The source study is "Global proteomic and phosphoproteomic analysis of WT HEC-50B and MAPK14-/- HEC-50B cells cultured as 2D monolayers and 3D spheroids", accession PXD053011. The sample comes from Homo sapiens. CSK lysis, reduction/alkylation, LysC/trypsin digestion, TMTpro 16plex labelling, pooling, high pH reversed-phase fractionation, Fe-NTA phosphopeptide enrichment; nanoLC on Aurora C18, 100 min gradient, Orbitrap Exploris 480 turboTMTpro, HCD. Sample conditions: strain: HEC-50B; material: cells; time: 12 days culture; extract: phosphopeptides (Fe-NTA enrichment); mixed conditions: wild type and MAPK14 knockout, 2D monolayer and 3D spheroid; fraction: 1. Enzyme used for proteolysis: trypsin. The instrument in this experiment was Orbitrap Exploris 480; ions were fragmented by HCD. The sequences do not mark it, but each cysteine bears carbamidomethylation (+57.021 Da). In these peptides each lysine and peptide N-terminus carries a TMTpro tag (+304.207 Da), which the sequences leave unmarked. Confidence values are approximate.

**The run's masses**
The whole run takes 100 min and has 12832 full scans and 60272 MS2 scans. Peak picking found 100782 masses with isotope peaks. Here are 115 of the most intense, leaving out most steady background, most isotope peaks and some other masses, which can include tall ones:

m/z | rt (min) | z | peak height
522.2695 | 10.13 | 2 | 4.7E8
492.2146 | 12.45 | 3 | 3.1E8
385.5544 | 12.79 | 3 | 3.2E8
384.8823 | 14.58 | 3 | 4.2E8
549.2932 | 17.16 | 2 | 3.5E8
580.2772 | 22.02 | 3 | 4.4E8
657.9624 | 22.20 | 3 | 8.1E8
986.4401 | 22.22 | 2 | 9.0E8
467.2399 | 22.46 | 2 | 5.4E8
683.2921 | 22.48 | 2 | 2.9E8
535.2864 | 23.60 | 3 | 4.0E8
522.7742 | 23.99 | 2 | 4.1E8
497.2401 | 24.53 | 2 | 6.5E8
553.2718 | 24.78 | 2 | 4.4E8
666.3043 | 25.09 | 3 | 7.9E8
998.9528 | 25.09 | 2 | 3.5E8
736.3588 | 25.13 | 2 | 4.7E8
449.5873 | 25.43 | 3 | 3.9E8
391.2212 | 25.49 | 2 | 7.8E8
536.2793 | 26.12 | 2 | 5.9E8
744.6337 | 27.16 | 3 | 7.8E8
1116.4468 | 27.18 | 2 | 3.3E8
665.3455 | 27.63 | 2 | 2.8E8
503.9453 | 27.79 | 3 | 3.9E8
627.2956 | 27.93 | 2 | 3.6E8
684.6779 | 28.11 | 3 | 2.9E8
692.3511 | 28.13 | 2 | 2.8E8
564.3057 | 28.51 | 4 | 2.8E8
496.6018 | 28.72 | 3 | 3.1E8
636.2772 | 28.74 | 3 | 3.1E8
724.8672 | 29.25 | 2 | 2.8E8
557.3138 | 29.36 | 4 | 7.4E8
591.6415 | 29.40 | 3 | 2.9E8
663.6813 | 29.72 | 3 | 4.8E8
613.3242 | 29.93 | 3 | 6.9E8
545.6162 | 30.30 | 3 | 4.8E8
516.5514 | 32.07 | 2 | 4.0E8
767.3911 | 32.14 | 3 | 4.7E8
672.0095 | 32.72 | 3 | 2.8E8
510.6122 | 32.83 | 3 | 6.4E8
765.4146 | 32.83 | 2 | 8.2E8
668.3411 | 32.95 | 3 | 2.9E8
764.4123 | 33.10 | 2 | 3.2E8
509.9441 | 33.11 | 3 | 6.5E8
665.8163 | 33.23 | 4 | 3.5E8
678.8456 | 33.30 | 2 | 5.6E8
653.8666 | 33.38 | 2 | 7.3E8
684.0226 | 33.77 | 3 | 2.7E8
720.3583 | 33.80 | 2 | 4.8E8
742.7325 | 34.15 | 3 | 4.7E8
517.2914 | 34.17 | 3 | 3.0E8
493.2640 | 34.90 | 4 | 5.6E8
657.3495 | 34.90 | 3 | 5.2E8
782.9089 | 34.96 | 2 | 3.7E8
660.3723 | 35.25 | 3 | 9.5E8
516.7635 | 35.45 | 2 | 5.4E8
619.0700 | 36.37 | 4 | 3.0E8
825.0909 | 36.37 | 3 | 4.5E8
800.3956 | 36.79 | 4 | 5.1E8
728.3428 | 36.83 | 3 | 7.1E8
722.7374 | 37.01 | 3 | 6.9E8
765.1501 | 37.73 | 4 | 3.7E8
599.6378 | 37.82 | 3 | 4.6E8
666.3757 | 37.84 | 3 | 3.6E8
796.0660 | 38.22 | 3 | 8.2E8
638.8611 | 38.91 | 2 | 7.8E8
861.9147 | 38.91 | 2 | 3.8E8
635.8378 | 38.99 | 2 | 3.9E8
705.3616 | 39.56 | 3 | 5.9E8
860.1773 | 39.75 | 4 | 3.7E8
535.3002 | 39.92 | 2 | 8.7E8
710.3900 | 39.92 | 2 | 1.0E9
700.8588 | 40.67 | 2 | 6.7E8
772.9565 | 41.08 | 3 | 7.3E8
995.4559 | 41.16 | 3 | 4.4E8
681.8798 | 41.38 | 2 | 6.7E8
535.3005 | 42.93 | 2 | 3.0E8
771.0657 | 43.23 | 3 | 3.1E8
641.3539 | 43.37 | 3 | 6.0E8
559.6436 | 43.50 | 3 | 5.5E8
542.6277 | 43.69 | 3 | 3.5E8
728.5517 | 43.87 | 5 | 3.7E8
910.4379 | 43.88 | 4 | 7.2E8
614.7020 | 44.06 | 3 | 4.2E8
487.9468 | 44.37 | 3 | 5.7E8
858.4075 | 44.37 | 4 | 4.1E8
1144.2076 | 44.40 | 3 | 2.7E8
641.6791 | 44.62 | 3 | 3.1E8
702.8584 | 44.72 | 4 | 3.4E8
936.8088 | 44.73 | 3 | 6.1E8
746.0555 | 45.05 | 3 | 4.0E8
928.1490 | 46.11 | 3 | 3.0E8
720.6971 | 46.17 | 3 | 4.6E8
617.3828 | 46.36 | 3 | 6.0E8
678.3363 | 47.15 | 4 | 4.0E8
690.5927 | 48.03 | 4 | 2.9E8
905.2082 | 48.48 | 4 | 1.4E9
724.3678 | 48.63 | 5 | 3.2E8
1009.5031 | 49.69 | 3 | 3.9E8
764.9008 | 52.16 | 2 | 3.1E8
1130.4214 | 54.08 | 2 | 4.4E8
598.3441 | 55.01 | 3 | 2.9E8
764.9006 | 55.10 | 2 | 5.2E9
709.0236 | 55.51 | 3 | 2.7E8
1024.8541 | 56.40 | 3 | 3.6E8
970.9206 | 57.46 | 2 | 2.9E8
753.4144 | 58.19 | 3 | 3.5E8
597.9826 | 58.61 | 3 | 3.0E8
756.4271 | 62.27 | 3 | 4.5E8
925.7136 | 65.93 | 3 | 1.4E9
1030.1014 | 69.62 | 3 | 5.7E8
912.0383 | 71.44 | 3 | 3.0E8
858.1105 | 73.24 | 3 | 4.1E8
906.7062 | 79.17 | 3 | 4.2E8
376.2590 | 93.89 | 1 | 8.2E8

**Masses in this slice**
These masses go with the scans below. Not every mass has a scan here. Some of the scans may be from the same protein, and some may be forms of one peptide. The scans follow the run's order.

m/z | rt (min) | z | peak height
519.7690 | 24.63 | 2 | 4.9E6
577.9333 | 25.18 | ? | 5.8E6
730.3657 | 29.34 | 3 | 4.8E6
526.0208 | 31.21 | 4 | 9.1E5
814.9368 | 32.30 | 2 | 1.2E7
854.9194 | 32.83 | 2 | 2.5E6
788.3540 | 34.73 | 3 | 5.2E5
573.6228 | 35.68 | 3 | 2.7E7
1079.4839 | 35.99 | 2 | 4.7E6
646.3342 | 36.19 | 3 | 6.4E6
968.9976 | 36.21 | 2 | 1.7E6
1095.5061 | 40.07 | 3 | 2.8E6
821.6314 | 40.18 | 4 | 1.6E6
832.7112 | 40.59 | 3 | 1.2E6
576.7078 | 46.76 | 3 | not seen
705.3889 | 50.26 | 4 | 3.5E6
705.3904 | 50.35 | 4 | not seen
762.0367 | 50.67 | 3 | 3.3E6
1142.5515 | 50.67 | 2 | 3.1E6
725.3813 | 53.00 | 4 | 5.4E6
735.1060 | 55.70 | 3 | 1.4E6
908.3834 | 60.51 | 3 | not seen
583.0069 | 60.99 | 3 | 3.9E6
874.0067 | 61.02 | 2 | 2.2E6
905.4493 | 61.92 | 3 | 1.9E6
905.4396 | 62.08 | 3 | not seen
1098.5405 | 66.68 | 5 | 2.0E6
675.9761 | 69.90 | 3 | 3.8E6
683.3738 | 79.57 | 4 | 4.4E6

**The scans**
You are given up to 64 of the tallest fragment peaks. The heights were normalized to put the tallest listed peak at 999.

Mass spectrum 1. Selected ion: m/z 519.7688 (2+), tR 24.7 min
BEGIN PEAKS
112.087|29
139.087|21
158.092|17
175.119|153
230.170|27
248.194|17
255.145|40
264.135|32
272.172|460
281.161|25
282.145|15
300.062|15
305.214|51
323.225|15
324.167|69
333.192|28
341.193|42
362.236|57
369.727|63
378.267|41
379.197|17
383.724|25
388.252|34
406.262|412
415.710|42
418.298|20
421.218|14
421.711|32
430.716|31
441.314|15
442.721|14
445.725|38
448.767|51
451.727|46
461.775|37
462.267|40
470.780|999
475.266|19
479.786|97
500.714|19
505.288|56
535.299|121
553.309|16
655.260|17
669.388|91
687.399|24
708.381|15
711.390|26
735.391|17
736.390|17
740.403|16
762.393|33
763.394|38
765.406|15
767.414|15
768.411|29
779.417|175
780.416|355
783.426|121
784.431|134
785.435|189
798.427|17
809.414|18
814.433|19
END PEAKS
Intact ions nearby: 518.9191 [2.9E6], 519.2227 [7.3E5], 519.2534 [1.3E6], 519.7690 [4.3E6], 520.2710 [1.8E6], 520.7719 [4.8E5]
Identified fragments: none made
Ranking: none found

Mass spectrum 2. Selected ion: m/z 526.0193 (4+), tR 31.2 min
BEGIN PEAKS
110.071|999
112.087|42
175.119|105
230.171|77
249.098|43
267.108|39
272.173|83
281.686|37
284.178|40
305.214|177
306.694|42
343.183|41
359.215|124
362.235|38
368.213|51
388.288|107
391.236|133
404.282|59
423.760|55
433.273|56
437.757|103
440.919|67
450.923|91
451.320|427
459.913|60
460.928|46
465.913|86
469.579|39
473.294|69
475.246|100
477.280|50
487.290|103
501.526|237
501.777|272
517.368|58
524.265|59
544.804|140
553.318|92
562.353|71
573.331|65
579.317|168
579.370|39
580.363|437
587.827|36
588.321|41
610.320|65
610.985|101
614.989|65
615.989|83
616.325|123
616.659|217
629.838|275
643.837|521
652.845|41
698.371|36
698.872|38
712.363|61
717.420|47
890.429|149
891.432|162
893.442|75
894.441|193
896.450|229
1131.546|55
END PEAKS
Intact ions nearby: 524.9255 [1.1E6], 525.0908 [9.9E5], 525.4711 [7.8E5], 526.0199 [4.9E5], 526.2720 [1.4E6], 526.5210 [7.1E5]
Identified fragments:
| m/z | ion |
|---|---|
| 451.32 | y1 +K |
| 580.36 | y2 +E |
| 717.42 | y3 +H |
| 359.22 | y3++ |
| 437.76 | b5++ |
| 487.29 | b6++ +V |
| 544.80 | b7++ +D |
| 562.35 | y2-H2O |
| 573.33 | b2-NH3 |
| 579.32 | b8-H3PO4++ |
| 643.84 | b9-H3PO4++ |
| 712.36 | b10-H3PO4++ |
| 501.53 | precursor-H3PO4++++ |
| 249.10 | int(EH-H2O) |
| 267.11 | int(EH) |
| 110.07 | imm H |
| 112.09 | imm R-NH3 |
| 305.21 | cleaved tag |
| 501.78 | precursor-H3PO4++++ M+1 |
Ranking:
* REVNAVDS[Phospho]EHEK | almost certain, 99%

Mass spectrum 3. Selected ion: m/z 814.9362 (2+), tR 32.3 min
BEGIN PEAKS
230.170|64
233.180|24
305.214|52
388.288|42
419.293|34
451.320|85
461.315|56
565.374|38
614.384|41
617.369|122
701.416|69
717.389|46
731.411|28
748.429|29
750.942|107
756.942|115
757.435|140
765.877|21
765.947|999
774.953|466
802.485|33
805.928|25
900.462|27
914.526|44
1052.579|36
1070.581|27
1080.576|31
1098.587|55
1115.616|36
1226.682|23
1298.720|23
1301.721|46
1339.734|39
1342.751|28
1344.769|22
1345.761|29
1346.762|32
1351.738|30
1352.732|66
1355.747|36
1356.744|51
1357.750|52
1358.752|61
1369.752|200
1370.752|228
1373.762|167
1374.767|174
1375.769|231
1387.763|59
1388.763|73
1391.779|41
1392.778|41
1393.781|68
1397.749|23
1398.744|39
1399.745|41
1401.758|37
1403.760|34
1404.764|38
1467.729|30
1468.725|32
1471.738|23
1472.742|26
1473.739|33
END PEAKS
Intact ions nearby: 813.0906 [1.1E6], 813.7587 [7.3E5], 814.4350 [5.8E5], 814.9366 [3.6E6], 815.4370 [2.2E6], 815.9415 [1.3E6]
Identified fragments:
| m/z | ion |
|---|---|
| 451.32 | y1 +K |
| 614.38 | y2 +Y |
| 701.42 | y3 +S |
| 914.53 | y5 +NV |
| 461.32 | b1 +R |
| 1070.58 | y7-H3PO4 |
| 617.37 | b3-H3PO4 |
| 731.41 | b4-H3PO4 |
| 1080.58 | b7-H3PO4 |
| 765.95 | precursor-H3PO4++ |
| 805.93 | precursor-H2O++ |
| 305.21 | cleaved tag |
Ranking:
* RSS[Phospho]NVSYK | more likely than not, 70%
* RS[Phospho]SNVSYK | less likely, 25%
Positional isomers that this scan does not fully resolve.

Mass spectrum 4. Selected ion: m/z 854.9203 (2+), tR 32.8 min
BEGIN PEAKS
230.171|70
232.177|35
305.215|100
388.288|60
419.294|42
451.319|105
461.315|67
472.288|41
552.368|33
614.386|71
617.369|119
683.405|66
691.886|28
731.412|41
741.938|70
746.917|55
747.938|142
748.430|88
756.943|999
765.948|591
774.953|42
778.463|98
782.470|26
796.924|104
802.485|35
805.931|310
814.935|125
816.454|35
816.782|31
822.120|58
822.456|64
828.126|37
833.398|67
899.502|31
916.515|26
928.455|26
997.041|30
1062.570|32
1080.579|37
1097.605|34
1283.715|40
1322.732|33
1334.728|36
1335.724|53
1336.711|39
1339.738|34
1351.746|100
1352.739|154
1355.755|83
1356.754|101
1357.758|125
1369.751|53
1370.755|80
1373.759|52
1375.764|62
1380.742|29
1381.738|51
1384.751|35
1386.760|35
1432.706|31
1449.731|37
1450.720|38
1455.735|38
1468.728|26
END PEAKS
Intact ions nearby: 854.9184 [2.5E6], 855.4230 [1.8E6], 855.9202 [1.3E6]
Identified fragments:
| m/z | ion |
|---|---|
| 451.32 | y1 +K |
| 614.39 | y2 +Y |
| 461.32 | b1 +R |
| 928.46 | b5 |
| 683.41 | y3-H3PO4 |
| 782.47 | y4-H3PO4 |
| 617.37 | b3-H3PO4 |
| 731.41 | b4-H3PO4 |
| 805.93 | precursor-H3PO4++ |
| 305.22 | cleaved tag |
Ranking:
* RSS[Phospho]NVS[Phospho]YK | about even, 55%
* RS[Phospho]SNVS[Phospho]YK | about even, 45%
Positional isomers that this scan does not fully resolve.

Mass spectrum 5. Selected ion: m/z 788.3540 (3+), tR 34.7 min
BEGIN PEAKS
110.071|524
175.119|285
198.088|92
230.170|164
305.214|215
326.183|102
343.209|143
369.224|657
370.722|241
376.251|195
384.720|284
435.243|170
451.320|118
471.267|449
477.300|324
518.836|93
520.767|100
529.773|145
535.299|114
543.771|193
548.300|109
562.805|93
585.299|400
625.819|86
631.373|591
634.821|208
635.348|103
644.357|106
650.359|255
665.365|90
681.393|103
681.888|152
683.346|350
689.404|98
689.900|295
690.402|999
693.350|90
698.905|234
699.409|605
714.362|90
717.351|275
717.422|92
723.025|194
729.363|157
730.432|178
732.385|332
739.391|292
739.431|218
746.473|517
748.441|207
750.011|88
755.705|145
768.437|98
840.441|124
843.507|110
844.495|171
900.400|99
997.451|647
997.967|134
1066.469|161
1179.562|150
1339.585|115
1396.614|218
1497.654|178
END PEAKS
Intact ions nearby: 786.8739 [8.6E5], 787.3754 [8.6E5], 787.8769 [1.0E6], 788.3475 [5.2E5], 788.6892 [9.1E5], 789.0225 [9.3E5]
Identified fragments:
| m/z | ion |
|---|---|
| 175.12 | y1 +R |
| 343.21 | y3 +PA |
| 471.27 | y4 +Q |
| 683.35 | y6 +PD |
| 900.40 | y8 +GC |
| 997.45 | y9 +P |
| 376.25 | b1 +A |
| 477.30 | b2 +T |
| 631.37 | b4 +PG |
| 768.44 | b5 +H |
| 384.72 | b5++ |
| 435.24 | b6++ +T |
| 543.77 | b8++ +GC |
| 326.18 | y3-NH3 |
| 1066.47 | y10-H3PO4 |
| 1179.56 | y11-H3PO4 |
| 1339.59 | y12-H3PO4 |
| 1396.61 | y13-H3PO4 |
| 1497.65 | y14-H3PO4 |
| 634.82 | b10-H3PO4++ |
| 755.71 | precursor-H3PO4+++ |
| 110.07 | imm H |
| 305.21 | cleaved tag |
Ranking:
* ATPGHTGCLS[Phospho]PGCPDQPAR | highly likely, 90%

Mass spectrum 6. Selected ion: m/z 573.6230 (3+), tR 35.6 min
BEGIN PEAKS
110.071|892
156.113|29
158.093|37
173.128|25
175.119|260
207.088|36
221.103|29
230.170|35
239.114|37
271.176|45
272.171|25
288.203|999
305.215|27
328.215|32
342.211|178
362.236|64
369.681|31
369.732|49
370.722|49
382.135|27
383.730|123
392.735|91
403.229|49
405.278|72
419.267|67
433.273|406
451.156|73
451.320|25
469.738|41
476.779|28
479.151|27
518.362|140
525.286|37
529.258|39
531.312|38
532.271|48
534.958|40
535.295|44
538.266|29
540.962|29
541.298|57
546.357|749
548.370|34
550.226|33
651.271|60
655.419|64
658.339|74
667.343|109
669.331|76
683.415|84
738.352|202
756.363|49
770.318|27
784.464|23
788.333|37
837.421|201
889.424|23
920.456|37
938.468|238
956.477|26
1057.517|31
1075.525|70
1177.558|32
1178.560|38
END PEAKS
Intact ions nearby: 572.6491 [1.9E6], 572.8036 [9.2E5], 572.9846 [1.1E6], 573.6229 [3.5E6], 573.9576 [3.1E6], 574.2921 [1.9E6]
Identified fragments:
| m/z | ion |
|---|---|
| 175.12 | y1 +R |
| 288.20 | y2 +I |
| 403.23 | y3 +D |
| 532.27 | y4 +E |
| 669.33 | y5 +H |
| 362.24 | b1 +G |
| 433.27 | b2 +A |
| 546.36 | b3 +L |
| 683.42 | b4 +H |
| 342.21 | b4++ |
| 784.46 | b5 +T |
| 392.74 | b5++ |
| 158.09 | y1-NH3 |
| 271.18 | y2-NH3 |
| 738.35 | y6-H3PO4 |
| 369.68 | y6-H3PO4++ |
| 837.42 | y7-H3PO4 |
| 938.47 | y8-H3PO4 |
| 469.74 | y8-H3PO4++ |
| 1075.53 | y9-H3PO4 |
| 538.27 | y9-H3PO4++ |
| 383.73 | b5-H2O++ |
| 476.78 | b7-H3PO4++ |
| 667.34 | b10-H3PO4++ |
| 405.28 | a2 |
| 518.36 | a3 |
| 655.42 | a4 |
| 540.96 | precursor-H3PO4+++ |
| 221.10 | int(HT-H2O) |
| 239.11 | int(HT) |
| 382.14 | int(HED) |
| 110.07 | imm H |
| 305.22 | cleaved tag |
Ranking:
* GALHTVS[Phospho]HEDIR | almost certain, 99%

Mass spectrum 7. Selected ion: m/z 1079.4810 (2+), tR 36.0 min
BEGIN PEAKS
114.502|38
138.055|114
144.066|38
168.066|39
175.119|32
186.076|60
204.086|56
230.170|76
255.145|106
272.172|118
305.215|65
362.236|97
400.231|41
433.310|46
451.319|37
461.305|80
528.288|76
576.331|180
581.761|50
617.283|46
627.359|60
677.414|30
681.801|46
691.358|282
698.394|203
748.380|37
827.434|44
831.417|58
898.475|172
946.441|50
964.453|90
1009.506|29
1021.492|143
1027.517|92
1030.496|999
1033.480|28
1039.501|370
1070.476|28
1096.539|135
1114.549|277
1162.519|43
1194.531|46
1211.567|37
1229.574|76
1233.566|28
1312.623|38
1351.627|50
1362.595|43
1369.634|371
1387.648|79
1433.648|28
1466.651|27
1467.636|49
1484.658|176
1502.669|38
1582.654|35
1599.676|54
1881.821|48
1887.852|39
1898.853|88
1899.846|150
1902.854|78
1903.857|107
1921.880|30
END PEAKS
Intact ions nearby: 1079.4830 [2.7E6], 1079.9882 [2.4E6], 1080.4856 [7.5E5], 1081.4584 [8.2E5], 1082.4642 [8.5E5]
Identified fragments:
| m/z | ion |
|---|---|
| 175.12 | y1 +R |
| 272.17 | y2 +P |
| 400.23 | y3 +Q |
| 528.29 | y4 +Q |
| 627.36 | y5 +V |
| 698.39 | y6 +A |
| 827.43 | y7 +E |
| 898.48 | y8 +A |
| 1027.52 | y9 +E |
| 362.24 | b1 +G |
| 461.31 | b2 +V |
| 576.33 | b3 +D |
| 691.36 | b4 +D |
| 748.38 | b5 +G |
| 964.45 | b7 +TD |
| 255.15 | y2-NH3 |
| 1009.51 | y9-H2O |
| 1096.54 | y10-H3PO4 |
| 1211.57 | y11-H3PO4 |
| 1312.62 | y12-H3PO4 |
| 1369.63 | y13-H3PO4 |
| 1484.66 | y14-H3PO4 |
| 1599.68 | y15-H3PO4 |
| 831.42 | b6-H2O |
| 946.44 | b7-H2O |
| 1033.48 | b8-H3PO4 |
| 1162.52 | b9-H3PO4 |
| 1233.57 | b10-H3PO4 |
| 1362.60 | b11-H3PO4 |
| 1433.65 | b12-H3PO4 |
| 433.31 | a2 |
| 1030.50 | precursor-H3PO4++ |
| 1070.48 | precursor-H2O++ |
| 305.22 | cleaved tag |
Ranking:
* GVDDGTDS[Phospho]EAEAVQQPR | about even, 60%
* GVDDGT[Phospho]DSEAEAVQQPR | less likely, 35%
Positional isomers that this scan does not fully resolve.

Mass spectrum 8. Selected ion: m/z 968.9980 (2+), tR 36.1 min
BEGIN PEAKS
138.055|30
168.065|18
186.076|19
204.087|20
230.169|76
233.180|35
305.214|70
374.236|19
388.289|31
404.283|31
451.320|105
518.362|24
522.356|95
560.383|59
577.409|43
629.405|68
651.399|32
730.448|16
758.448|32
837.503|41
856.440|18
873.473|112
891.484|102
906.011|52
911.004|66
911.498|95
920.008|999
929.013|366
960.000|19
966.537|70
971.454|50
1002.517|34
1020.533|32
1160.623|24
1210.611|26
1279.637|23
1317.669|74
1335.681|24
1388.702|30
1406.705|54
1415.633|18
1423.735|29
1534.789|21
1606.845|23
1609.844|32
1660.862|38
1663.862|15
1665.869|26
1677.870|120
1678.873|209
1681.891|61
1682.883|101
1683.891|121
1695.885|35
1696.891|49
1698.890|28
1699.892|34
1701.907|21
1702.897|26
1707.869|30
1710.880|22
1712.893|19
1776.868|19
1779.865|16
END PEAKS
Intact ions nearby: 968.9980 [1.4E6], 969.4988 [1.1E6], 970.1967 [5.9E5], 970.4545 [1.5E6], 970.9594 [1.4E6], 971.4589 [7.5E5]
Identified fragments:
| m/z | ion |
|---|---|
| 451.32 | y1 +K |
| 522.36 | y2 +A |
| 651.40 | y3 +E |
| 837.50 | y5 +SV |
| 966.54 | y6 +E |
| 1210.61 | y8 +ED |
| 404.28 | b1 +V |
| 560.38 | b2 +R |
| 971.45 | b5 +S[Phospho]ED |
| 1415.63 | b9 |
| 1279.64 | y9-H3PO4 |
| 629.41 | b3-H3PO4 |
| 758.45 | b4-H3PO4 |
| 873.47 | b5-H3PO4 |
| 1002.52 | b6-H3PO4 |
| 1317.67 | b9-H3PO4 |
| 1388.70 | b10-H3PO4 |
| 920.01 | precursor-H3PO4++ |
| 960.00 | precursor-H2O++ |
| 305.21 | cleaved tag |
Ranking:
* VRS[Phospho]EDESVEAK | almost certain, 99%

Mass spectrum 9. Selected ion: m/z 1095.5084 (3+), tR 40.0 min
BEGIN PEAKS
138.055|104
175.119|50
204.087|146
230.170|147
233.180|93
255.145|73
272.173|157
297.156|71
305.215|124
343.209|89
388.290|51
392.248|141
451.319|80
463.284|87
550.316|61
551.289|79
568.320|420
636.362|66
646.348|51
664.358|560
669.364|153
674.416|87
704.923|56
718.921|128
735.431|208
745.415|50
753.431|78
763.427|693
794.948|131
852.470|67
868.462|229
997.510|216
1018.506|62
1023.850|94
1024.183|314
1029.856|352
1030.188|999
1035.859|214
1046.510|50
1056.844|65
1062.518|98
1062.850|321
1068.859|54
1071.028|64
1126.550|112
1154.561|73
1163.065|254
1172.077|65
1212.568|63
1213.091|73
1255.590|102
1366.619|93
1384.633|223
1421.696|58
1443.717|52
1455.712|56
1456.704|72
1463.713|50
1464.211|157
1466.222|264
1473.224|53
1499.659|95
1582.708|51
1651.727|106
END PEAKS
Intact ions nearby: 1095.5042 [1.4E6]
Identified fragments:
| m/z | ion |
|---|---|
| 175.12 | y1 +R |
| 272.17 | y2 +P |
| 343.21 | y3 +A |
| 568.32 | y5 +PQ |
| 669.36 | y6 +T |
| 868.46 | y8 +AQ |
| 997.51 | y9 +E |
| 1126.55 | y10 +E |
| 1255.59 | y11 +E |
| 1384.63 | y12 +E |
| 1499.66 | y13 +D |
| 392.25 | b1 +S |
| 463.28 | b2 +A |
| 550.32 | b3 +S |
| 664.36 | b4 +N |
| 763.43 | b5 +V |
| 718.92 | b9++ |
| 255.15 | y2-NH3 |
| 551.29 | y5-NH3 |
| 1366.62 | y12-H2O |
| 1582.71 | y14-H3PO4 |
| 646.35 | b4-H2O |
| 745.42 | b5-H2O |
| 753.43 | b10-H3PO4++ |
| 636.36 | a4 |
| 735.43 | a5 |
| 1062.52 | precursor-H3PO4+++ |
| 297.16 | int(PQA) |
| 674.42 | int(PSGK) |
| 305.22 | cleaved tag |
| 1062.85 | precursor-H3PO4+++ M+1 |
Ranking:
* SASNVPSGKS[Phospho]T[Phospho]DEEEEAQTPQAPR isolated at M+1 | highly likely, 90%
* SASNVPS[Phospho]GKST[Phospho]DEEEEAQTPQAPR isolated at M+1 | less likely, 5%
Positional isomers that this scan does not fully resolve.

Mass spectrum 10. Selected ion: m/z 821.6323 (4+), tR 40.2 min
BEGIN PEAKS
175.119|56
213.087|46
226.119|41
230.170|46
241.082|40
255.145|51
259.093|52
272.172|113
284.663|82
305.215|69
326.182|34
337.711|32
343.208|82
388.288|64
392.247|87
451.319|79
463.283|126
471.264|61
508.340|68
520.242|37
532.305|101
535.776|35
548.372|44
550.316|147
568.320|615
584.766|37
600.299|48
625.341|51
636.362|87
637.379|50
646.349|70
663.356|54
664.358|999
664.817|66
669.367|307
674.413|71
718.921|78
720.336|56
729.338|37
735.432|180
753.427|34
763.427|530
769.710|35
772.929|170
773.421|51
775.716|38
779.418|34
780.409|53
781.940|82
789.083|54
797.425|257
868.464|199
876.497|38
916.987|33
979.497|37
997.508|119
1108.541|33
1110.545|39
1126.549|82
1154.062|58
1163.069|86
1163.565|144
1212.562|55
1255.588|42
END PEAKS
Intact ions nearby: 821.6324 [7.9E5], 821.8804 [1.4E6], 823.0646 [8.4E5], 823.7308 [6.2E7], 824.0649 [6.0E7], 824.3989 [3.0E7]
Identified fragments:
| m/z | ion |
|---|---|
| 175.12 | y1 +R |
| 272.17 | y2 +P |
| 343.21 | y3 +A |
| 471.26 | y4 +Q |
| 568.32 | y5 +P |
| 284.66 | y5++ |
| 669.37 | y6 +T |
| 797.43 | y7 +Q |
| 868.46 | y8 +A |
| 997.51 | y9 +E |
| 1126.55 | y10 +E |
| 1255.59 | y11 +E |
| 392.25 | b1 +S |
| 463.28 | b2 +A |
| 550.32 | b3 +S |
| 664.36 | b4 +N |
| 763.43 | b5 +V |
| 718.92 | b9++ |
| 255.15 | y2-NH3 |
| 326.18 | y3-NH3 |
| 779.42 | y7-H2O |
| 979.50 | y9-H2O |
| 1108.54 | y10-H2O |
| 532.31 | b3-H2O |
| 646.35 | b4-H2O |
| 753.43 | b10-H3PO4++ |
| 636.36 | a4 |
| 735.43 | a5 |
| 226.12 | int(PQ) |
| 241.08 | int(EE-H2O) |
| 259.09 | int(EE) |
| 674.41 | int(PSGK) |
| 305.22 | cleaved tag |
Ranking:
* SASNVPSGKS[Phospho]T[Phospho]DEEEEAQTPQAPR | more likely than not, 80%
* SASNVPS[Phospho]GKST[Phospho]DEEEEAQTPQAPR | less likely, 10%
* SASNVPS[Phospho]GKS[Phospho]TDEEEEAQTPQAPR | less likely, 10%
Positional isomers that this scan does not fully resolve.

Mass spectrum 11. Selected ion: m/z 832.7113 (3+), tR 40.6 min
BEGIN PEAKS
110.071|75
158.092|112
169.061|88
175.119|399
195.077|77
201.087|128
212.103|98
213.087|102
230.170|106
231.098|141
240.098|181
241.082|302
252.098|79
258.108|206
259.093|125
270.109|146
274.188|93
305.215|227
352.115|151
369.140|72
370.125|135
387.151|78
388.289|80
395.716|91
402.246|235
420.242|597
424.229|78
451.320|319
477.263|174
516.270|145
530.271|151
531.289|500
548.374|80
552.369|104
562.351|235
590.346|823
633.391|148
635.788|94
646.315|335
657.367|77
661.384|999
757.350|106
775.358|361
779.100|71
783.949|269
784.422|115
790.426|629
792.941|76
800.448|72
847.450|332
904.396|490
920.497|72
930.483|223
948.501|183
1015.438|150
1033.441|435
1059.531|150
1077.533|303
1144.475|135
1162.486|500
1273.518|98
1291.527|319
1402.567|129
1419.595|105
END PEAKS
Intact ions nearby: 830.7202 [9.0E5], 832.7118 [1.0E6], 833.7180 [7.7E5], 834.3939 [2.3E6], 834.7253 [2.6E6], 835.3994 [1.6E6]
Identified fragments:
| m/z | ion |
|---|---|
| 175.12 | y1 +R |
| 274.19 | y2 +V |
| 402.25 | y3 +Q |
| 531.29 | y4 +E |
| 646.32 | y5 +D |
| 775.36 | y6 +E |
| 904.40 | y7 +E |
| 1033.44 | y8 +E |
| 1162.49 | y9 +E |
| 1291.53 | y10 +E |
| 1419.60 | y11 +Q |
| 420.24 | b1 +N[Deamidated] |
| 477.26 | b2 +G |
| 590.35 | b3 +L |
| 661.38 | b4 +A |
| 790.43 | b5 +E |
| 847.45 | b6 +G |
| 948.50 | b7 +T |
| 1077.53 | b8 +E |
| 158.09 | y1-NH3 |
| 757.35 | y6-H2O |
| 1015.44 | y8-H2O |
| 1144.48 | y9-H2O |
| 1273.52 | y10-H2O |
| 1402.57 | y11-NH3 |
| 930.48 | b7-H2O |
| 1059.53 | b8-H2O |
| 562.35 | a3 |
| 633.39 | a4 |
| 920.50 | a7 |
| 201.09 | int(AE) |
| 213.09 | int(TE-H2O) |
| 231.10 | int(TE) |
| 240.10 | int(EQ-H2O) |
| 241.08 | int(EE-H2O) |
| 258.11 | int(EQ) |
| 259.09 | int(EE) |
| 369.14 | int(EQE-H2O) |
| 387.15 | int(EQE) |
| 305.22 | cleaved tag |
Ranking:
* N[Deamidated]GLAEGTEQEEEEEDEQVR | almost certain, 99%

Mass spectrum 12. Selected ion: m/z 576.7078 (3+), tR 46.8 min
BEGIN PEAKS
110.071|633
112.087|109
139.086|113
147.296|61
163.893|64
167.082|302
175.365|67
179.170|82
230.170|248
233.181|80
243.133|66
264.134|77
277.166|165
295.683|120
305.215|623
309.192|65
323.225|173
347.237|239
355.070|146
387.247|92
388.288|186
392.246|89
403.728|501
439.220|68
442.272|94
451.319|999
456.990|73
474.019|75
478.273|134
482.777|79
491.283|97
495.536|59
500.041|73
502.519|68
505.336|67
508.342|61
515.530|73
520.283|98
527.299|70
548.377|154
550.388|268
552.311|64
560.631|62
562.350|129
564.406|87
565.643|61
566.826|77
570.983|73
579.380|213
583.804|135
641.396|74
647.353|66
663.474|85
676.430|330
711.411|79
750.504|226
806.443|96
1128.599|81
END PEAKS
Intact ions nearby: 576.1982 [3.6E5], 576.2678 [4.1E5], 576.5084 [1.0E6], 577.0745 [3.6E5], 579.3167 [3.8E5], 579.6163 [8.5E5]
Identified fragments: none made
Ranking: no reliable match

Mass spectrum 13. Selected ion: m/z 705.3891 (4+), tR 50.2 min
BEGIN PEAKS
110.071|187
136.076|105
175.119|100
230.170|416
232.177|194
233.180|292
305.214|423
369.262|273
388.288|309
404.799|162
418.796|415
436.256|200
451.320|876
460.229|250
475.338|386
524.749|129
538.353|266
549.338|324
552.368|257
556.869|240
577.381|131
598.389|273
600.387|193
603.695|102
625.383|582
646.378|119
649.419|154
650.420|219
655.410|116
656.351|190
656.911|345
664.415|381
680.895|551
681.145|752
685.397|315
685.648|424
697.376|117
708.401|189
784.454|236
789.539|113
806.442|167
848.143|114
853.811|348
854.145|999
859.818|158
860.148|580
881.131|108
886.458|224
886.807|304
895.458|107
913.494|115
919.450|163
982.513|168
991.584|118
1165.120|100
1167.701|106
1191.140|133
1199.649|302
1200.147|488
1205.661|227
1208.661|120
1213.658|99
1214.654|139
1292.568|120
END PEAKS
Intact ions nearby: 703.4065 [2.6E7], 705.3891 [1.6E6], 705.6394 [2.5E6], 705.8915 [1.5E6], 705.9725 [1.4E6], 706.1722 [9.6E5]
Identified fragments:
| m/z | ion |
|---|---|
| 451.32 | y1 +K |
| 598.39 | y2 +F |
| 784.45 | y4 +GE |
| 913.49 | y5 +E |
| 369.26 | b1++ +K |
| 418.80 | b2++ +V |
| 475.34 | b3++ +I |
| 556.87 | b4++ +Y |
| 600.39 | b5++ +S |
| 664.42 | b6++ +Q |
| 982.51 | y6-H3PO4 |
| 697.38 | y10-H3PO4++ |
| 886.46 | y13-H3PO4++ |
| 655.41 | b6-H2O++ |
| 680.90 | precursor-H3PO4++++ |
| 136.08 | imm Y |
| 305.21 | cleaved tag |
| 681.15 | precursor-H3PO4++++ M+1 |
Ranking:
* KVIYSQPSARS[Phospho]EGEFK | more likely than not, 75%
* KVIYSQPS[Phospho]ARSEGEFK | less likely, 20%
Positional isomers that this scan does not fully resolve.

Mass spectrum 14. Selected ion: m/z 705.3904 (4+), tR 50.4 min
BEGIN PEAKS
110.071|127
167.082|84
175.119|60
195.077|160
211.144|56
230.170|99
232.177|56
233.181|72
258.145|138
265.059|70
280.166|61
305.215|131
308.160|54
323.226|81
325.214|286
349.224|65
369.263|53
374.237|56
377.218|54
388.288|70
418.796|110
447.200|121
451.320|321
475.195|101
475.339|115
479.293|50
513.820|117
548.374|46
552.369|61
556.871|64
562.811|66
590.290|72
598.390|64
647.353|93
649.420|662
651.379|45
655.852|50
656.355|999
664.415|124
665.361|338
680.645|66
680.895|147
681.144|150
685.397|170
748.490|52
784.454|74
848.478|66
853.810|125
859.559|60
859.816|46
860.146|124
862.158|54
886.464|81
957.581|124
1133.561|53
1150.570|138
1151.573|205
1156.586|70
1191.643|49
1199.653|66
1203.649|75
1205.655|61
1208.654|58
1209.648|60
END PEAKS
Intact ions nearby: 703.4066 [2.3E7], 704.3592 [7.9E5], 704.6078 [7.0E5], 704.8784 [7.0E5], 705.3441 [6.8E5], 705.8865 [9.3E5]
Identified fragments:
| m/z | ion |
|---|---|
| 451.32 | y1 +K |
| 598.39 | y2 +F |
| 784.45 | y4 +GE |
| 369.26 | b1++ +K |
| 418.80 | b2++ +V |
| 475.34 | b3++ +I |
| 556.87 | b4++ +Y |
| 664.42 | b6++ +SQ |
| 1209.65 | y8-H3PO4 |
| 680.90 | precursor-H3PO4++++ |
| 305.22 | cleaved tag |
| 681.14 | precursor-H3PO4++++ M+1 |
Ranking:
* KVIYSQPSARS[Phospho]EGEFK | about even, 60%
* KVIYSQPS[Phospho]ARSEGEFK | less likely, 35%
Positional isomers that this scan does not fully resolve.

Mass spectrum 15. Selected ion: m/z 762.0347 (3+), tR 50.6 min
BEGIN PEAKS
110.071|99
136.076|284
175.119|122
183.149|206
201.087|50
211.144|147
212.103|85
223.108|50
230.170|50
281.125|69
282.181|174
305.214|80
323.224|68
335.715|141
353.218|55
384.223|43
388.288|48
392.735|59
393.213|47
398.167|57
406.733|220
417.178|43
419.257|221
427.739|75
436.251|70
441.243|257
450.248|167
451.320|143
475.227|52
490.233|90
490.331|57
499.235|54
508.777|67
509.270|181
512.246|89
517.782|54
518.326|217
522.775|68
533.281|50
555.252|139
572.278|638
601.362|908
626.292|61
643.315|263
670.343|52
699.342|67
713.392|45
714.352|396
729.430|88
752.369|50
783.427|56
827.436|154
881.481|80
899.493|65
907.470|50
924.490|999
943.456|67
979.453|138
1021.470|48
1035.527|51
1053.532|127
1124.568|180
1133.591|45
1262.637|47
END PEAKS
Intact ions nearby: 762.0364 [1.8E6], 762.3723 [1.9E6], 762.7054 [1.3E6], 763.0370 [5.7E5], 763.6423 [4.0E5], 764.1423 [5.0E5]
Identified fragments:
| m/z | ion |
|---|---|
| 175.12 | y1 +R |
| 475.23 | y5 |
| 572.28 | y6 +P |
| 643.32 | y7 +A |
| 714.35 | y8 +A |
| 827.44 | y9 +L |
| 924.49 | y10 +P |
| 1053.53 | y11 +E |
| 1124.57 | y12 +A |
| 419.26 | b1 +N |
| 518.33 | b2 +V |
| 699.34 | b3 +T[Phospho] |
| 555.25 | y6-NH3 |
| 626.29 | y7-NH3 |
| 907.47 | y10-NH3 |
| 1035.53 | y11-H2O |
| 601.36 | b3-H3PO4 |
| 899.49 | b6-H3PO4 |
| 979.45 | b6-H2O |
| 1133.59 | b8-H3PO4 |
| 1262.64 | b9-H3PO4 |
| 490.33 | a2 |
| 183.15 | int(PL-CO) |
| 201.09 | int(AE) |
| 211.14 | int(PL) |
| 212.10 | int(PN) |
| 282.18 | int(PLA) |
| 353.22 | int(PLAA) |
| 398.17 | int(PGGGE) |
| 136.08 | imm Y |
| 305.21 | cleaved tag |
Ranking:
* NVT[Phospho]PNSYAEPLAAPGGGER | almost certain, 99%

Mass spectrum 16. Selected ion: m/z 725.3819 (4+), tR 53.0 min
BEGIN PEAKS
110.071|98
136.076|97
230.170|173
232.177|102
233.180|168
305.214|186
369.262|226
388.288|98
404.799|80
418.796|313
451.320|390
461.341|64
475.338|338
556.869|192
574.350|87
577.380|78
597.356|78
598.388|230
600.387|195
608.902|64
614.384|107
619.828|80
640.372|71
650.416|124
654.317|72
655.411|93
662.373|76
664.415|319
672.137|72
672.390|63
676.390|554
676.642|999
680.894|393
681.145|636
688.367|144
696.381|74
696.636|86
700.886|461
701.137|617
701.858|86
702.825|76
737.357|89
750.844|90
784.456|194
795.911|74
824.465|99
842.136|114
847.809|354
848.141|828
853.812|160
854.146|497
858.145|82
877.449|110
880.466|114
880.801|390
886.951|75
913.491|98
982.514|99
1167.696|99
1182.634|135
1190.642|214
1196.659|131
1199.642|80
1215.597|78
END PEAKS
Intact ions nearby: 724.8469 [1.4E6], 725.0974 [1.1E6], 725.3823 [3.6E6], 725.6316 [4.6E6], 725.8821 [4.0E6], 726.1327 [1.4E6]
Identified fragments:
| m/z | ion |
|---|---|
| 451.32 | y1 +K |
| 598.39 | y2 +F |
| 784.46 | y4 +GE |
| 913.49 | y5 +E |
| 654.32 | y8++ +ARS[Phospho] |
| 369.26 | b1++ +K |
| 418.80 | b2++ +V |
| 475.34 | b3++ +I |
| 556.87 | b4++ +Y |
| 600.39 | b5++ +S |
| 664.42 | b6++ +Q |
| 982.51 | y6-H3PO4 |
| 737.36 | y10-H3PO4++ |
| 655.41 | b6-H2O++ |
| 1215.60 | b15-H2O++ |
| 700.89 | precursor-H3PO4++++ |
| 136.08 | imm Y |
| 305.21 | cleaved tag |
| 701.14 | precursor-H3PO4++++ M+1 |
Ranking:
* KVIYSQPS[Phospho]ARS[Phospho]EGEFK | almost certain, 98%

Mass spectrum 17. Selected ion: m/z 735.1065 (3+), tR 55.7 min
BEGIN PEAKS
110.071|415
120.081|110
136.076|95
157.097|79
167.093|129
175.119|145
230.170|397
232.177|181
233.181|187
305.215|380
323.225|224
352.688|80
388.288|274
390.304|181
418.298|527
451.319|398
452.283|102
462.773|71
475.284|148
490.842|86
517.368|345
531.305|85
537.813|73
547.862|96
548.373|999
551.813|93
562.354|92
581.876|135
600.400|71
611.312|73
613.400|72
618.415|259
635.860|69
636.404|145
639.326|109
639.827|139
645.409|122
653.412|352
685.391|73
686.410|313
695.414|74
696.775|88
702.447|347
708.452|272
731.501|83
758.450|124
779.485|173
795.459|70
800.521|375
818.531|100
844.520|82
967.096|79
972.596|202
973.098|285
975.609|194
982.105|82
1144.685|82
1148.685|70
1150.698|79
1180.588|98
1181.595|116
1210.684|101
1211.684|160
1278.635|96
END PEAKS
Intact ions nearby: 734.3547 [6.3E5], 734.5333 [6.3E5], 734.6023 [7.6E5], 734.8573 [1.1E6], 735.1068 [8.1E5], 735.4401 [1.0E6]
Identified fragments:
| m/z | ion |
|---|---|
| 451.32 | y1 +K |
| 548.37 | y2 +P |
| 490.84 | y3++ +K |
| 547.86 | y4++ +N |
| 653.41 | y6++ +PN |
| 418.30 | b1 +L |
| 517.37 | b2 +V |
| 618.42 | b3 +T |
| 731.50 | b4 +I |
| 844.52 | y10-H3PO4++ |
| 600.40 | b3-H2O |
| 800.52 | b5-H3PO4 |
| 779.49 | b9-H3PO4++ |
| 390.30 | a1 |
| 702.45 | precursor-H3PO4+++ |
| 758.45 | int(PNNK) |
| 305.22 | cleaved tag |
Ranking:
* LVTIS[Phospho]PNNKPK | almost certain, 99%

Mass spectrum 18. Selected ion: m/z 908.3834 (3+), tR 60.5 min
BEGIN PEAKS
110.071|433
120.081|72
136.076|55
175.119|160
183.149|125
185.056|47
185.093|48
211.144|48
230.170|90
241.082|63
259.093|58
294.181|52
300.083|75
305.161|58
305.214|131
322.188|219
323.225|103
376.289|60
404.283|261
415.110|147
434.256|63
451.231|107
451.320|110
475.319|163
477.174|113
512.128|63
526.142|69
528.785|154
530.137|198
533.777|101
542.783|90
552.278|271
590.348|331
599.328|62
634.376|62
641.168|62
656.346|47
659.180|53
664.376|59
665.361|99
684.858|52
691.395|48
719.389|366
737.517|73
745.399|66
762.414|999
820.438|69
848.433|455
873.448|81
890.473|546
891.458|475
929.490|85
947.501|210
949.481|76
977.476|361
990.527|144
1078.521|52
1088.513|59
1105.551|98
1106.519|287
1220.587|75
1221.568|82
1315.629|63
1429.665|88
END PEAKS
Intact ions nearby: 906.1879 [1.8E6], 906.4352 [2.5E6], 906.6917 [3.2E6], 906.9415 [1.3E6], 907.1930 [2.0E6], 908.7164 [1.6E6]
Identified fragments:
| m/z | ion |
|---|---|
| 175.12 | y1 +R |
| 322.19 | y2 +F |
| 451.23 | y3 +E |
| 552.28 | y4 +T |
| 665.36 | y5 +I |
| 762.41 | y6 +P |
| 891.46 | y7 +E |
| 990.53 | y8 +V |
| 1105.55 | y9 +D |
| 1220.59 | y10 +D |
| 404.28 | b1 +V |
| 475.32 | b2 +A |
| 590.35 | b3 +D |
| 719.39 | b4 +E |
| 848.43 | b5 +E |
| 977.48 | b6 +E |
| 1106.52 | b7 +E |
| 305.16 | y2-NH3 |
| 873.45 | y7-H2O |
| 1088.51 | b7-H2O |
| 376.29 | a1 |
| 691.40 | a4 |
| 820.44 | a5 |
| 949.48 | a6 |
| 1078.52 | a7 |
| 183.15 | int(PI-CO) |
| 211.14 | int(PI) |
| 241.08 | int(EE-H2O) |
| 259.09 | int(EE) |
| 120.08 | imm F |
| 305.21 | cleaved tag |
Ranking:
* VADEEEEDS[Phospho]DDDVEPITEFR | almost certain, 99%

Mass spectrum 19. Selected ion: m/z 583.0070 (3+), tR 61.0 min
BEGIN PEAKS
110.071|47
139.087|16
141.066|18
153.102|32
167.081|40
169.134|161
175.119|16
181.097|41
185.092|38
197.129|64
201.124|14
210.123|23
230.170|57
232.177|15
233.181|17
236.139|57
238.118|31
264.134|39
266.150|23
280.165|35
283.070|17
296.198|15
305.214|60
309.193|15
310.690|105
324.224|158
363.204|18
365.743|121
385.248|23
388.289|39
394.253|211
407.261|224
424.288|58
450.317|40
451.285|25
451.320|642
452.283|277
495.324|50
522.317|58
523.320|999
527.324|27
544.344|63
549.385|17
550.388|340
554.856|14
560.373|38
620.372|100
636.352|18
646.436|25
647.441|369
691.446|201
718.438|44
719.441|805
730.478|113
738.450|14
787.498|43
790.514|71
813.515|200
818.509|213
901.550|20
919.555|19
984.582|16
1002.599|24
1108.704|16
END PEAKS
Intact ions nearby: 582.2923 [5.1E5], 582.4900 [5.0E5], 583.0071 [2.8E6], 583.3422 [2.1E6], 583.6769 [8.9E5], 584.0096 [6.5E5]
Identified fragments:
| m/z | ion |
|---|---|
| 451.32 | y1 +K |
| 550.39 | y2 +V |
| 647.44 | y3 +P |
| 324.22 | y3++ |
| 452.28 | b1 +F |
| 523.32 | b2 +A |
| 620.37 | b3 +P |
| 719.44 | b4 +V |
| 818.51 | b5 +V |
| 919.56 | b6 +T |
| 730.48 | y4-H3PO4 |
| 365.74 | y4-H3PO4++ |
| 901.55 | b6-H2O |
| 1002.60 | b7-H3PO4 |
| 424.29 | a1 |
| 495.32 | a2 |
| 691.45 | a4 |
| 790.51 | a5 |
| 169.13 | int(PV-CO) |
| 197.13 | int(PV) |
| 201.12 | int(VT) |
| 283.07 | int(TT[Phospho]) |
| 296.20 | int(PVV) |
| 305.21 | cleaved tag |
Ranking:
* FAPVVTT[Phospho]PVK | almost certain, 99%

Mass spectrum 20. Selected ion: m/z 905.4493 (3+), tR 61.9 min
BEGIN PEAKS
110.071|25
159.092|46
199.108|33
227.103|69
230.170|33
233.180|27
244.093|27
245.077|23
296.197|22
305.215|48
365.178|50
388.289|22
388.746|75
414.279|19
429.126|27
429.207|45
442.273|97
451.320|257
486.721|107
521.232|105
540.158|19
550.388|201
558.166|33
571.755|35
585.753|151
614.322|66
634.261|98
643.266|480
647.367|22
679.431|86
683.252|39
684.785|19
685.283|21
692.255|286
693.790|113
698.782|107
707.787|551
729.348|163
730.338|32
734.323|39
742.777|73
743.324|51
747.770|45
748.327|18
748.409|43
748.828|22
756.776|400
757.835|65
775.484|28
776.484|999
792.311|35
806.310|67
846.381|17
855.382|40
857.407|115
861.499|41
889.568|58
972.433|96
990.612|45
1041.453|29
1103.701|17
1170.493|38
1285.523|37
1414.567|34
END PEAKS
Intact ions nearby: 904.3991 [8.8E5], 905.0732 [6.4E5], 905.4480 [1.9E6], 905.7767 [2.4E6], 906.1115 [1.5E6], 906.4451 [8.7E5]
Identified fragments:
| m/z | ion |
|---|---|
| 451.32 | y1 +K |
| 550.39 | y2 +V |
| 679.43 | y3 +E |
| 776.48 | y4 +P |
| 388.75 | y4++ |
| 889.57 | y5 +I |
| 990.61 | y6 +T |
| 1103.70 | y7 +L |
| 442.27 | b1 +H |
| 614.32 | b3 +GD |
| 729.35 | b4 +D |
| 365.18 | b4++ |
| 857.41 | b5 +Q |
| 429.21 | b5++ |
| 972.43 | b6 +D |
| 486.72 | b6++ |
| 692.26 | b9++ +S[Phospho]ED |
| 756.78 | b10++ +E |
| 806.31 | b11++ +V |
| 1041.45 | b7-H3PO4 |
| 521.23 | b7-H3PO4++ |
| 1170.49 | b8-H3PO4 |
| 585.75 | b8-H3PO4++ |
| 1285.52 | b9-H3PO4 |
| 643.27 | b9-H3PO4++ |
| 683.25 | b9-H2O++ |
| 1414.57 | b10-H3PO4 |
| 707.79 | b10-H3PO4++ |
| 747.77 | b10-H2O++ |
| 414.28 | a1 |
| 199.11 | int(PE-CO) |
| 227.10 | int(PE) |
| 244.09 | int(DQ) |
| 245.08 | int(ED) |
| 110.07 | imm H |
| 305.22 | cleaved tag |
Ranking:
* HGDDQDS[Phospho]EDEVLTIPEVK | highly likely, 90%

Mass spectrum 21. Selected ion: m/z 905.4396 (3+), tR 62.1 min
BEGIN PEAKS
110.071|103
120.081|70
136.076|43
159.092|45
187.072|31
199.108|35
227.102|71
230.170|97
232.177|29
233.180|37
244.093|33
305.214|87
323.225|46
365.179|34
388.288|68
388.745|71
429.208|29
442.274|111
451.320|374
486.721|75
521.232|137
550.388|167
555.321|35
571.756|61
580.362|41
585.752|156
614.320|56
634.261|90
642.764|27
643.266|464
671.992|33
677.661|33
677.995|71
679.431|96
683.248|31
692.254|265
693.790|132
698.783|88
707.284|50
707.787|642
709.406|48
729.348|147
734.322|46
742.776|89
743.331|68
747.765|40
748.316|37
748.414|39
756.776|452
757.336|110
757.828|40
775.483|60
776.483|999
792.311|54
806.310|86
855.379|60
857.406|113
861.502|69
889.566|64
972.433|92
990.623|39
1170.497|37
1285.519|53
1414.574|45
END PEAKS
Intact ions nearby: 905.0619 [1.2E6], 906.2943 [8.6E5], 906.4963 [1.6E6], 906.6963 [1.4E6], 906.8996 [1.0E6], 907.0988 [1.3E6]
The same precursor as scan 20 and at about the same time. Shared peaks include that scan's b11++, y1, y2, y3, y4, y4++, y5 and y6.
Identified fragments:
| m/z | ion |
|---|---|
| 451.32 | y1 +K |
| 550.39 | y2 +V |
| 679.43 | y3 +E |
| 776.48 | y4 +P |
| 388.75 | y4++ |
| 889.57 | y5 +I |
| 990.62 | y6 +T |
| 442.27 | b1 +H |
| 614.32 | b3 +GD |
| 729.35 | b4 +D |
| 365.18 | b4++ |
| 857.41 | b5 +Q |
| 429.21 | b5++ |
| 972.43 | b6 +D |
| 486.72 | b6++ |
| 692.25 | b9++ +S[Phospho]ED |
| 756.78 | b10++ +E |
| 806.31 | b11++ +V |
| 521.23 | b7-H3PO4++ |
| 1170.50 | b8-H3PO4 |
| 585.75 | b8-H3PO4++ |
| 1285.52 | b9-H3PO4 |
| 643.27 | b9-H3PO4++ |
| 683.25 | b9-H2O++ |
| 1414.57 | b10-H3PO4 |
| 707.79 | b10-H3PO4++ |
| 747.77 | b10-H2O++ |
| 199.11 | int(PE-CO) |
| 227.10 | int(PE) |
| 244.09 | int(DQ) |
| 110.07 | imm H |
| 305.21 | cleaved tag |
Ranking:
* HGDDQDS[Phospho]EDEVLTIPEVK | almost certain, 99%

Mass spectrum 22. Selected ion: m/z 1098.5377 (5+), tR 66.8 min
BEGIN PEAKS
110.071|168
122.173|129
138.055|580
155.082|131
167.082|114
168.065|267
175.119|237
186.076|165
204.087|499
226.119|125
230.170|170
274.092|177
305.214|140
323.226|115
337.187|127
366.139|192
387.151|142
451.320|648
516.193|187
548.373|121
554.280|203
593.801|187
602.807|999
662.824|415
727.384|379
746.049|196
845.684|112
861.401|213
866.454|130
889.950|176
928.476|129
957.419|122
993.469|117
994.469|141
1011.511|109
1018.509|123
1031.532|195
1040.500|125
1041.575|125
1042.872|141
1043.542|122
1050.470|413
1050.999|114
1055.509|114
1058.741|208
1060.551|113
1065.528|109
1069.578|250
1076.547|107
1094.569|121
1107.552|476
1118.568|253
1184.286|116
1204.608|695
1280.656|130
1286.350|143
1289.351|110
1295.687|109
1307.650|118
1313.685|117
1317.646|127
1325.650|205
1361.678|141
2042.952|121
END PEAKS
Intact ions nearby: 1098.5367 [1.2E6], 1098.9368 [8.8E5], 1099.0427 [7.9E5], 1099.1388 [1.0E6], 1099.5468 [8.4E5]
Identified fragments: none made
Ranking: no peptide assigned

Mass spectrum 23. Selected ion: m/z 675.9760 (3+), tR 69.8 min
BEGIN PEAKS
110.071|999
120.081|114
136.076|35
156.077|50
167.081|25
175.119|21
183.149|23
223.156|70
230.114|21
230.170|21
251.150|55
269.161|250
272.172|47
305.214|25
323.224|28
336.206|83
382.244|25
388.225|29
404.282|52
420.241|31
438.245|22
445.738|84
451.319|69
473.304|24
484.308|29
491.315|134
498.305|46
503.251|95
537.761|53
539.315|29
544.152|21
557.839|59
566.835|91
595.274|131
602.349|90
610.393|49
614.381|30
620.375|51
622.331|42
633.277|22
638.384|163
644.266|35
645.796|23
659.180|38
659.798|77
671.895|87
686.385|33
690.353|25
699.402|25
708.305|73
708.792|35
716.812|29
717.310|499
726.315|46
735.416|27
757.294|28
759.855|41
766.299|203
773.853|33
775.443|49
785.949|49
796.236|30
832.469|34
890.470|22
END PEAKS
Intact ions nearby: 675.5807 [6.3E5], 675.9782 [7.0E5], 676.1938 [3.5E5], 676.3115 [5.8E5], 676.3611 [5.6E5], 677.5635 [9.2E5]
Identified fragments:
| m/z | ion |
|---|---|
| 269.16 | y2 +HI |
| 382.24 | y3 +L |
| 404.28 | b1 +V |
| 491.32 | b2 +S |
| 638.38 | b3 +F |
| 775.44 | b4 +H |
| 388.23 | b4++ |
| 890.47 | b5 +D |
| 445.74 | b5++ |
| 503.25 | b6++ +D |
| 644.27 | b8++ +S[Phospho]D |
| 708.79 | b9++ +E |
| 766.30 | b10++ +D |
| 251.15 | y2-H2O |
| 473.30 | b2-H2O |
| 620.38 | b3-H2O |
| 537.76 | b7-H3PO4++ |
| 595.27 | b8-H3PO4++ |
| 659.80 | b9-H3PO4++ |
| 717.31 | b10-H3PO4++ |
| 757.29 | b10-H2O++ |
| 773.85 | b11-H3PO4++ |
| 610.39 | a3 |
| 110.07 | imm H |
| 120.08 | imm F |
| 305.21 | cleaved tag |
Ranking:
* VSFHDDS[Phospho]DEDLLHI | almost certain, 99%

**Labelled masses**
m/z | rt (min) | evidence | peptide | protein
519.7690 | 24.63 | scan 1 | unlabelled | -
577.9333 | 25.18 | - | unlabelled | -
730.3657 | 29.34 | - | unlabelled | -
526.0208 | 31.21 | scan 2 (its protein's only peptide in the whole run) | REVNAVDS[Phospho]EHEK | IDE (rests on one peptide)
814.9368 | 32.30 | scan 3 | RSS[Phospho]NVSYK (site uncertain) | IGF2R
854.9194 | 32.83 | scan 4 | RSS[Phospho]NVS[Phospho]YK (site uncertain) | IGF2R
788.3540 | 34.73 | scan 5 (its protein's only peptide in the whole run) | ATPGHTGCLS[Phospho]PGCPDQPAR | PIDD1 (rests on one peptide)
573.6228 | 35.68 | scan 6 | GALHTVS[Phospho]HEDIR | PPFIA1
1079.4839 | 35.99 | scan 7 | GVDDGTDS[Phospho]EAEAVQQPR (site uncertain) | KMT2B
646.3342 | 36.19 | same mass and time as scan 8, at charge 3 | VRS[Phospho]EDESVEAK | KMT2B
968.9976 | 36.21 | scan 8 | VRS[Phospho]EDESVEAK | KMT2B
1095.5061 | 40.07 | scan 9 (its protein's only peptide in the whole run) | SASNVPSGKS[Phospho]T[Phospho]DEEEEAQTPQAPR isolated at M+1 (site uncertain) | RCOR3 (rests on one peptide)
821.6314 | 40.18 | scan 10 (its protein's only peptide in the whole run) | SASNVPSGKS[Phospho]T[Phospho]DEEEEAQTPQAPR (site uncertain) | RCOR3 (rests on one peptide)
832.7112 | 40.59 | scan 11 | N[Deamidated]GLAEGTEQEEEEEDEQVR | NAA30
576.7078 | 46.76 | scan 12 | unlabelled | -
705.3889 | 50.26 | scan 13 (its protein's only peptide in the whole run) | KVIYSQPSARS[Phospho]EGEFK (site uncertain) | F11R (rests on one peptide)
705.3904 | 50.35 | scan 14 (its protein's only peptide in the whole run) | KVIYSQPSARS[Phospho]EGEFK (site uncertain) | F11R (rests on one peptide)
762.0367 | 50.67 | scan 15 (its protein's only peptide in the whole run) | NVT[Phospho]PNSYAEPLAAPGGGER | HOXC10 (rests on one peptide)
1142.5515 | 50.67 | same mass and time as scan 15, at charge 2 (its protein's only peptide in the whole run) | NVT[Phospho]PNSYAEPLAAPGGGER | HOXC10 (rests on one peptide)
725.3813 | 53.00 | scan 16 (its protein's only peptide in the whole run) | KVIYSQPS[Phospho]ARS[Phospho]EGEFK | F11R (rests on one peptide)
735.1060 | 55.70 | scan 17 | LVTIS[Phospho]PNNKPK | DENND5A
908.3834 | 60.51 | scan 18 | VADEEEEDS[Phospho]DDDVEPITEFR | CLNS1A
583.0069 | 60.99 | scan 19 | FAPVVTT[Phospho]PVK | KMT2B
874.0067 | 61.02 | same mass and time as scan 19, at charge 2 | FAPVVTT[Phospho]PVK | KMT2B
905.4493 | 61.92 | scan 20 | HGDDQDS[Phospho]EDEVLTIPEVK | IGF2R
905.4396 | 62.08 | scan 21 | HGDDQDS[Phospho]EDEVLTIPEVK | IGF2R
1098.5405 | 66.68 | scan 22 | unlabelled | -
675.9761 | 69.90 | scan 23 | VSFHDDS[Phospho]DEDLLHI | IGF2R
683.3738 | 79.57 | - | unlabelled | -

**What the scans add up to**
- Scans 3, 4, 20, 21 and 23: 3 peptides of Cation-independent mannose-6-phosphate receptor (IGF2R, P11717). These scans cover residues 2345-2352, 2403-2420 and 2478-2491 of its 2491 residues.
- Scans 7, 8 and 19: 3 peptides of Histone-lysine N-methyltransferase 2B (KMT2B, Q9UMN6). These scans cover residues 707-716, 842-852 and 2063-2079 of its 2715 residues.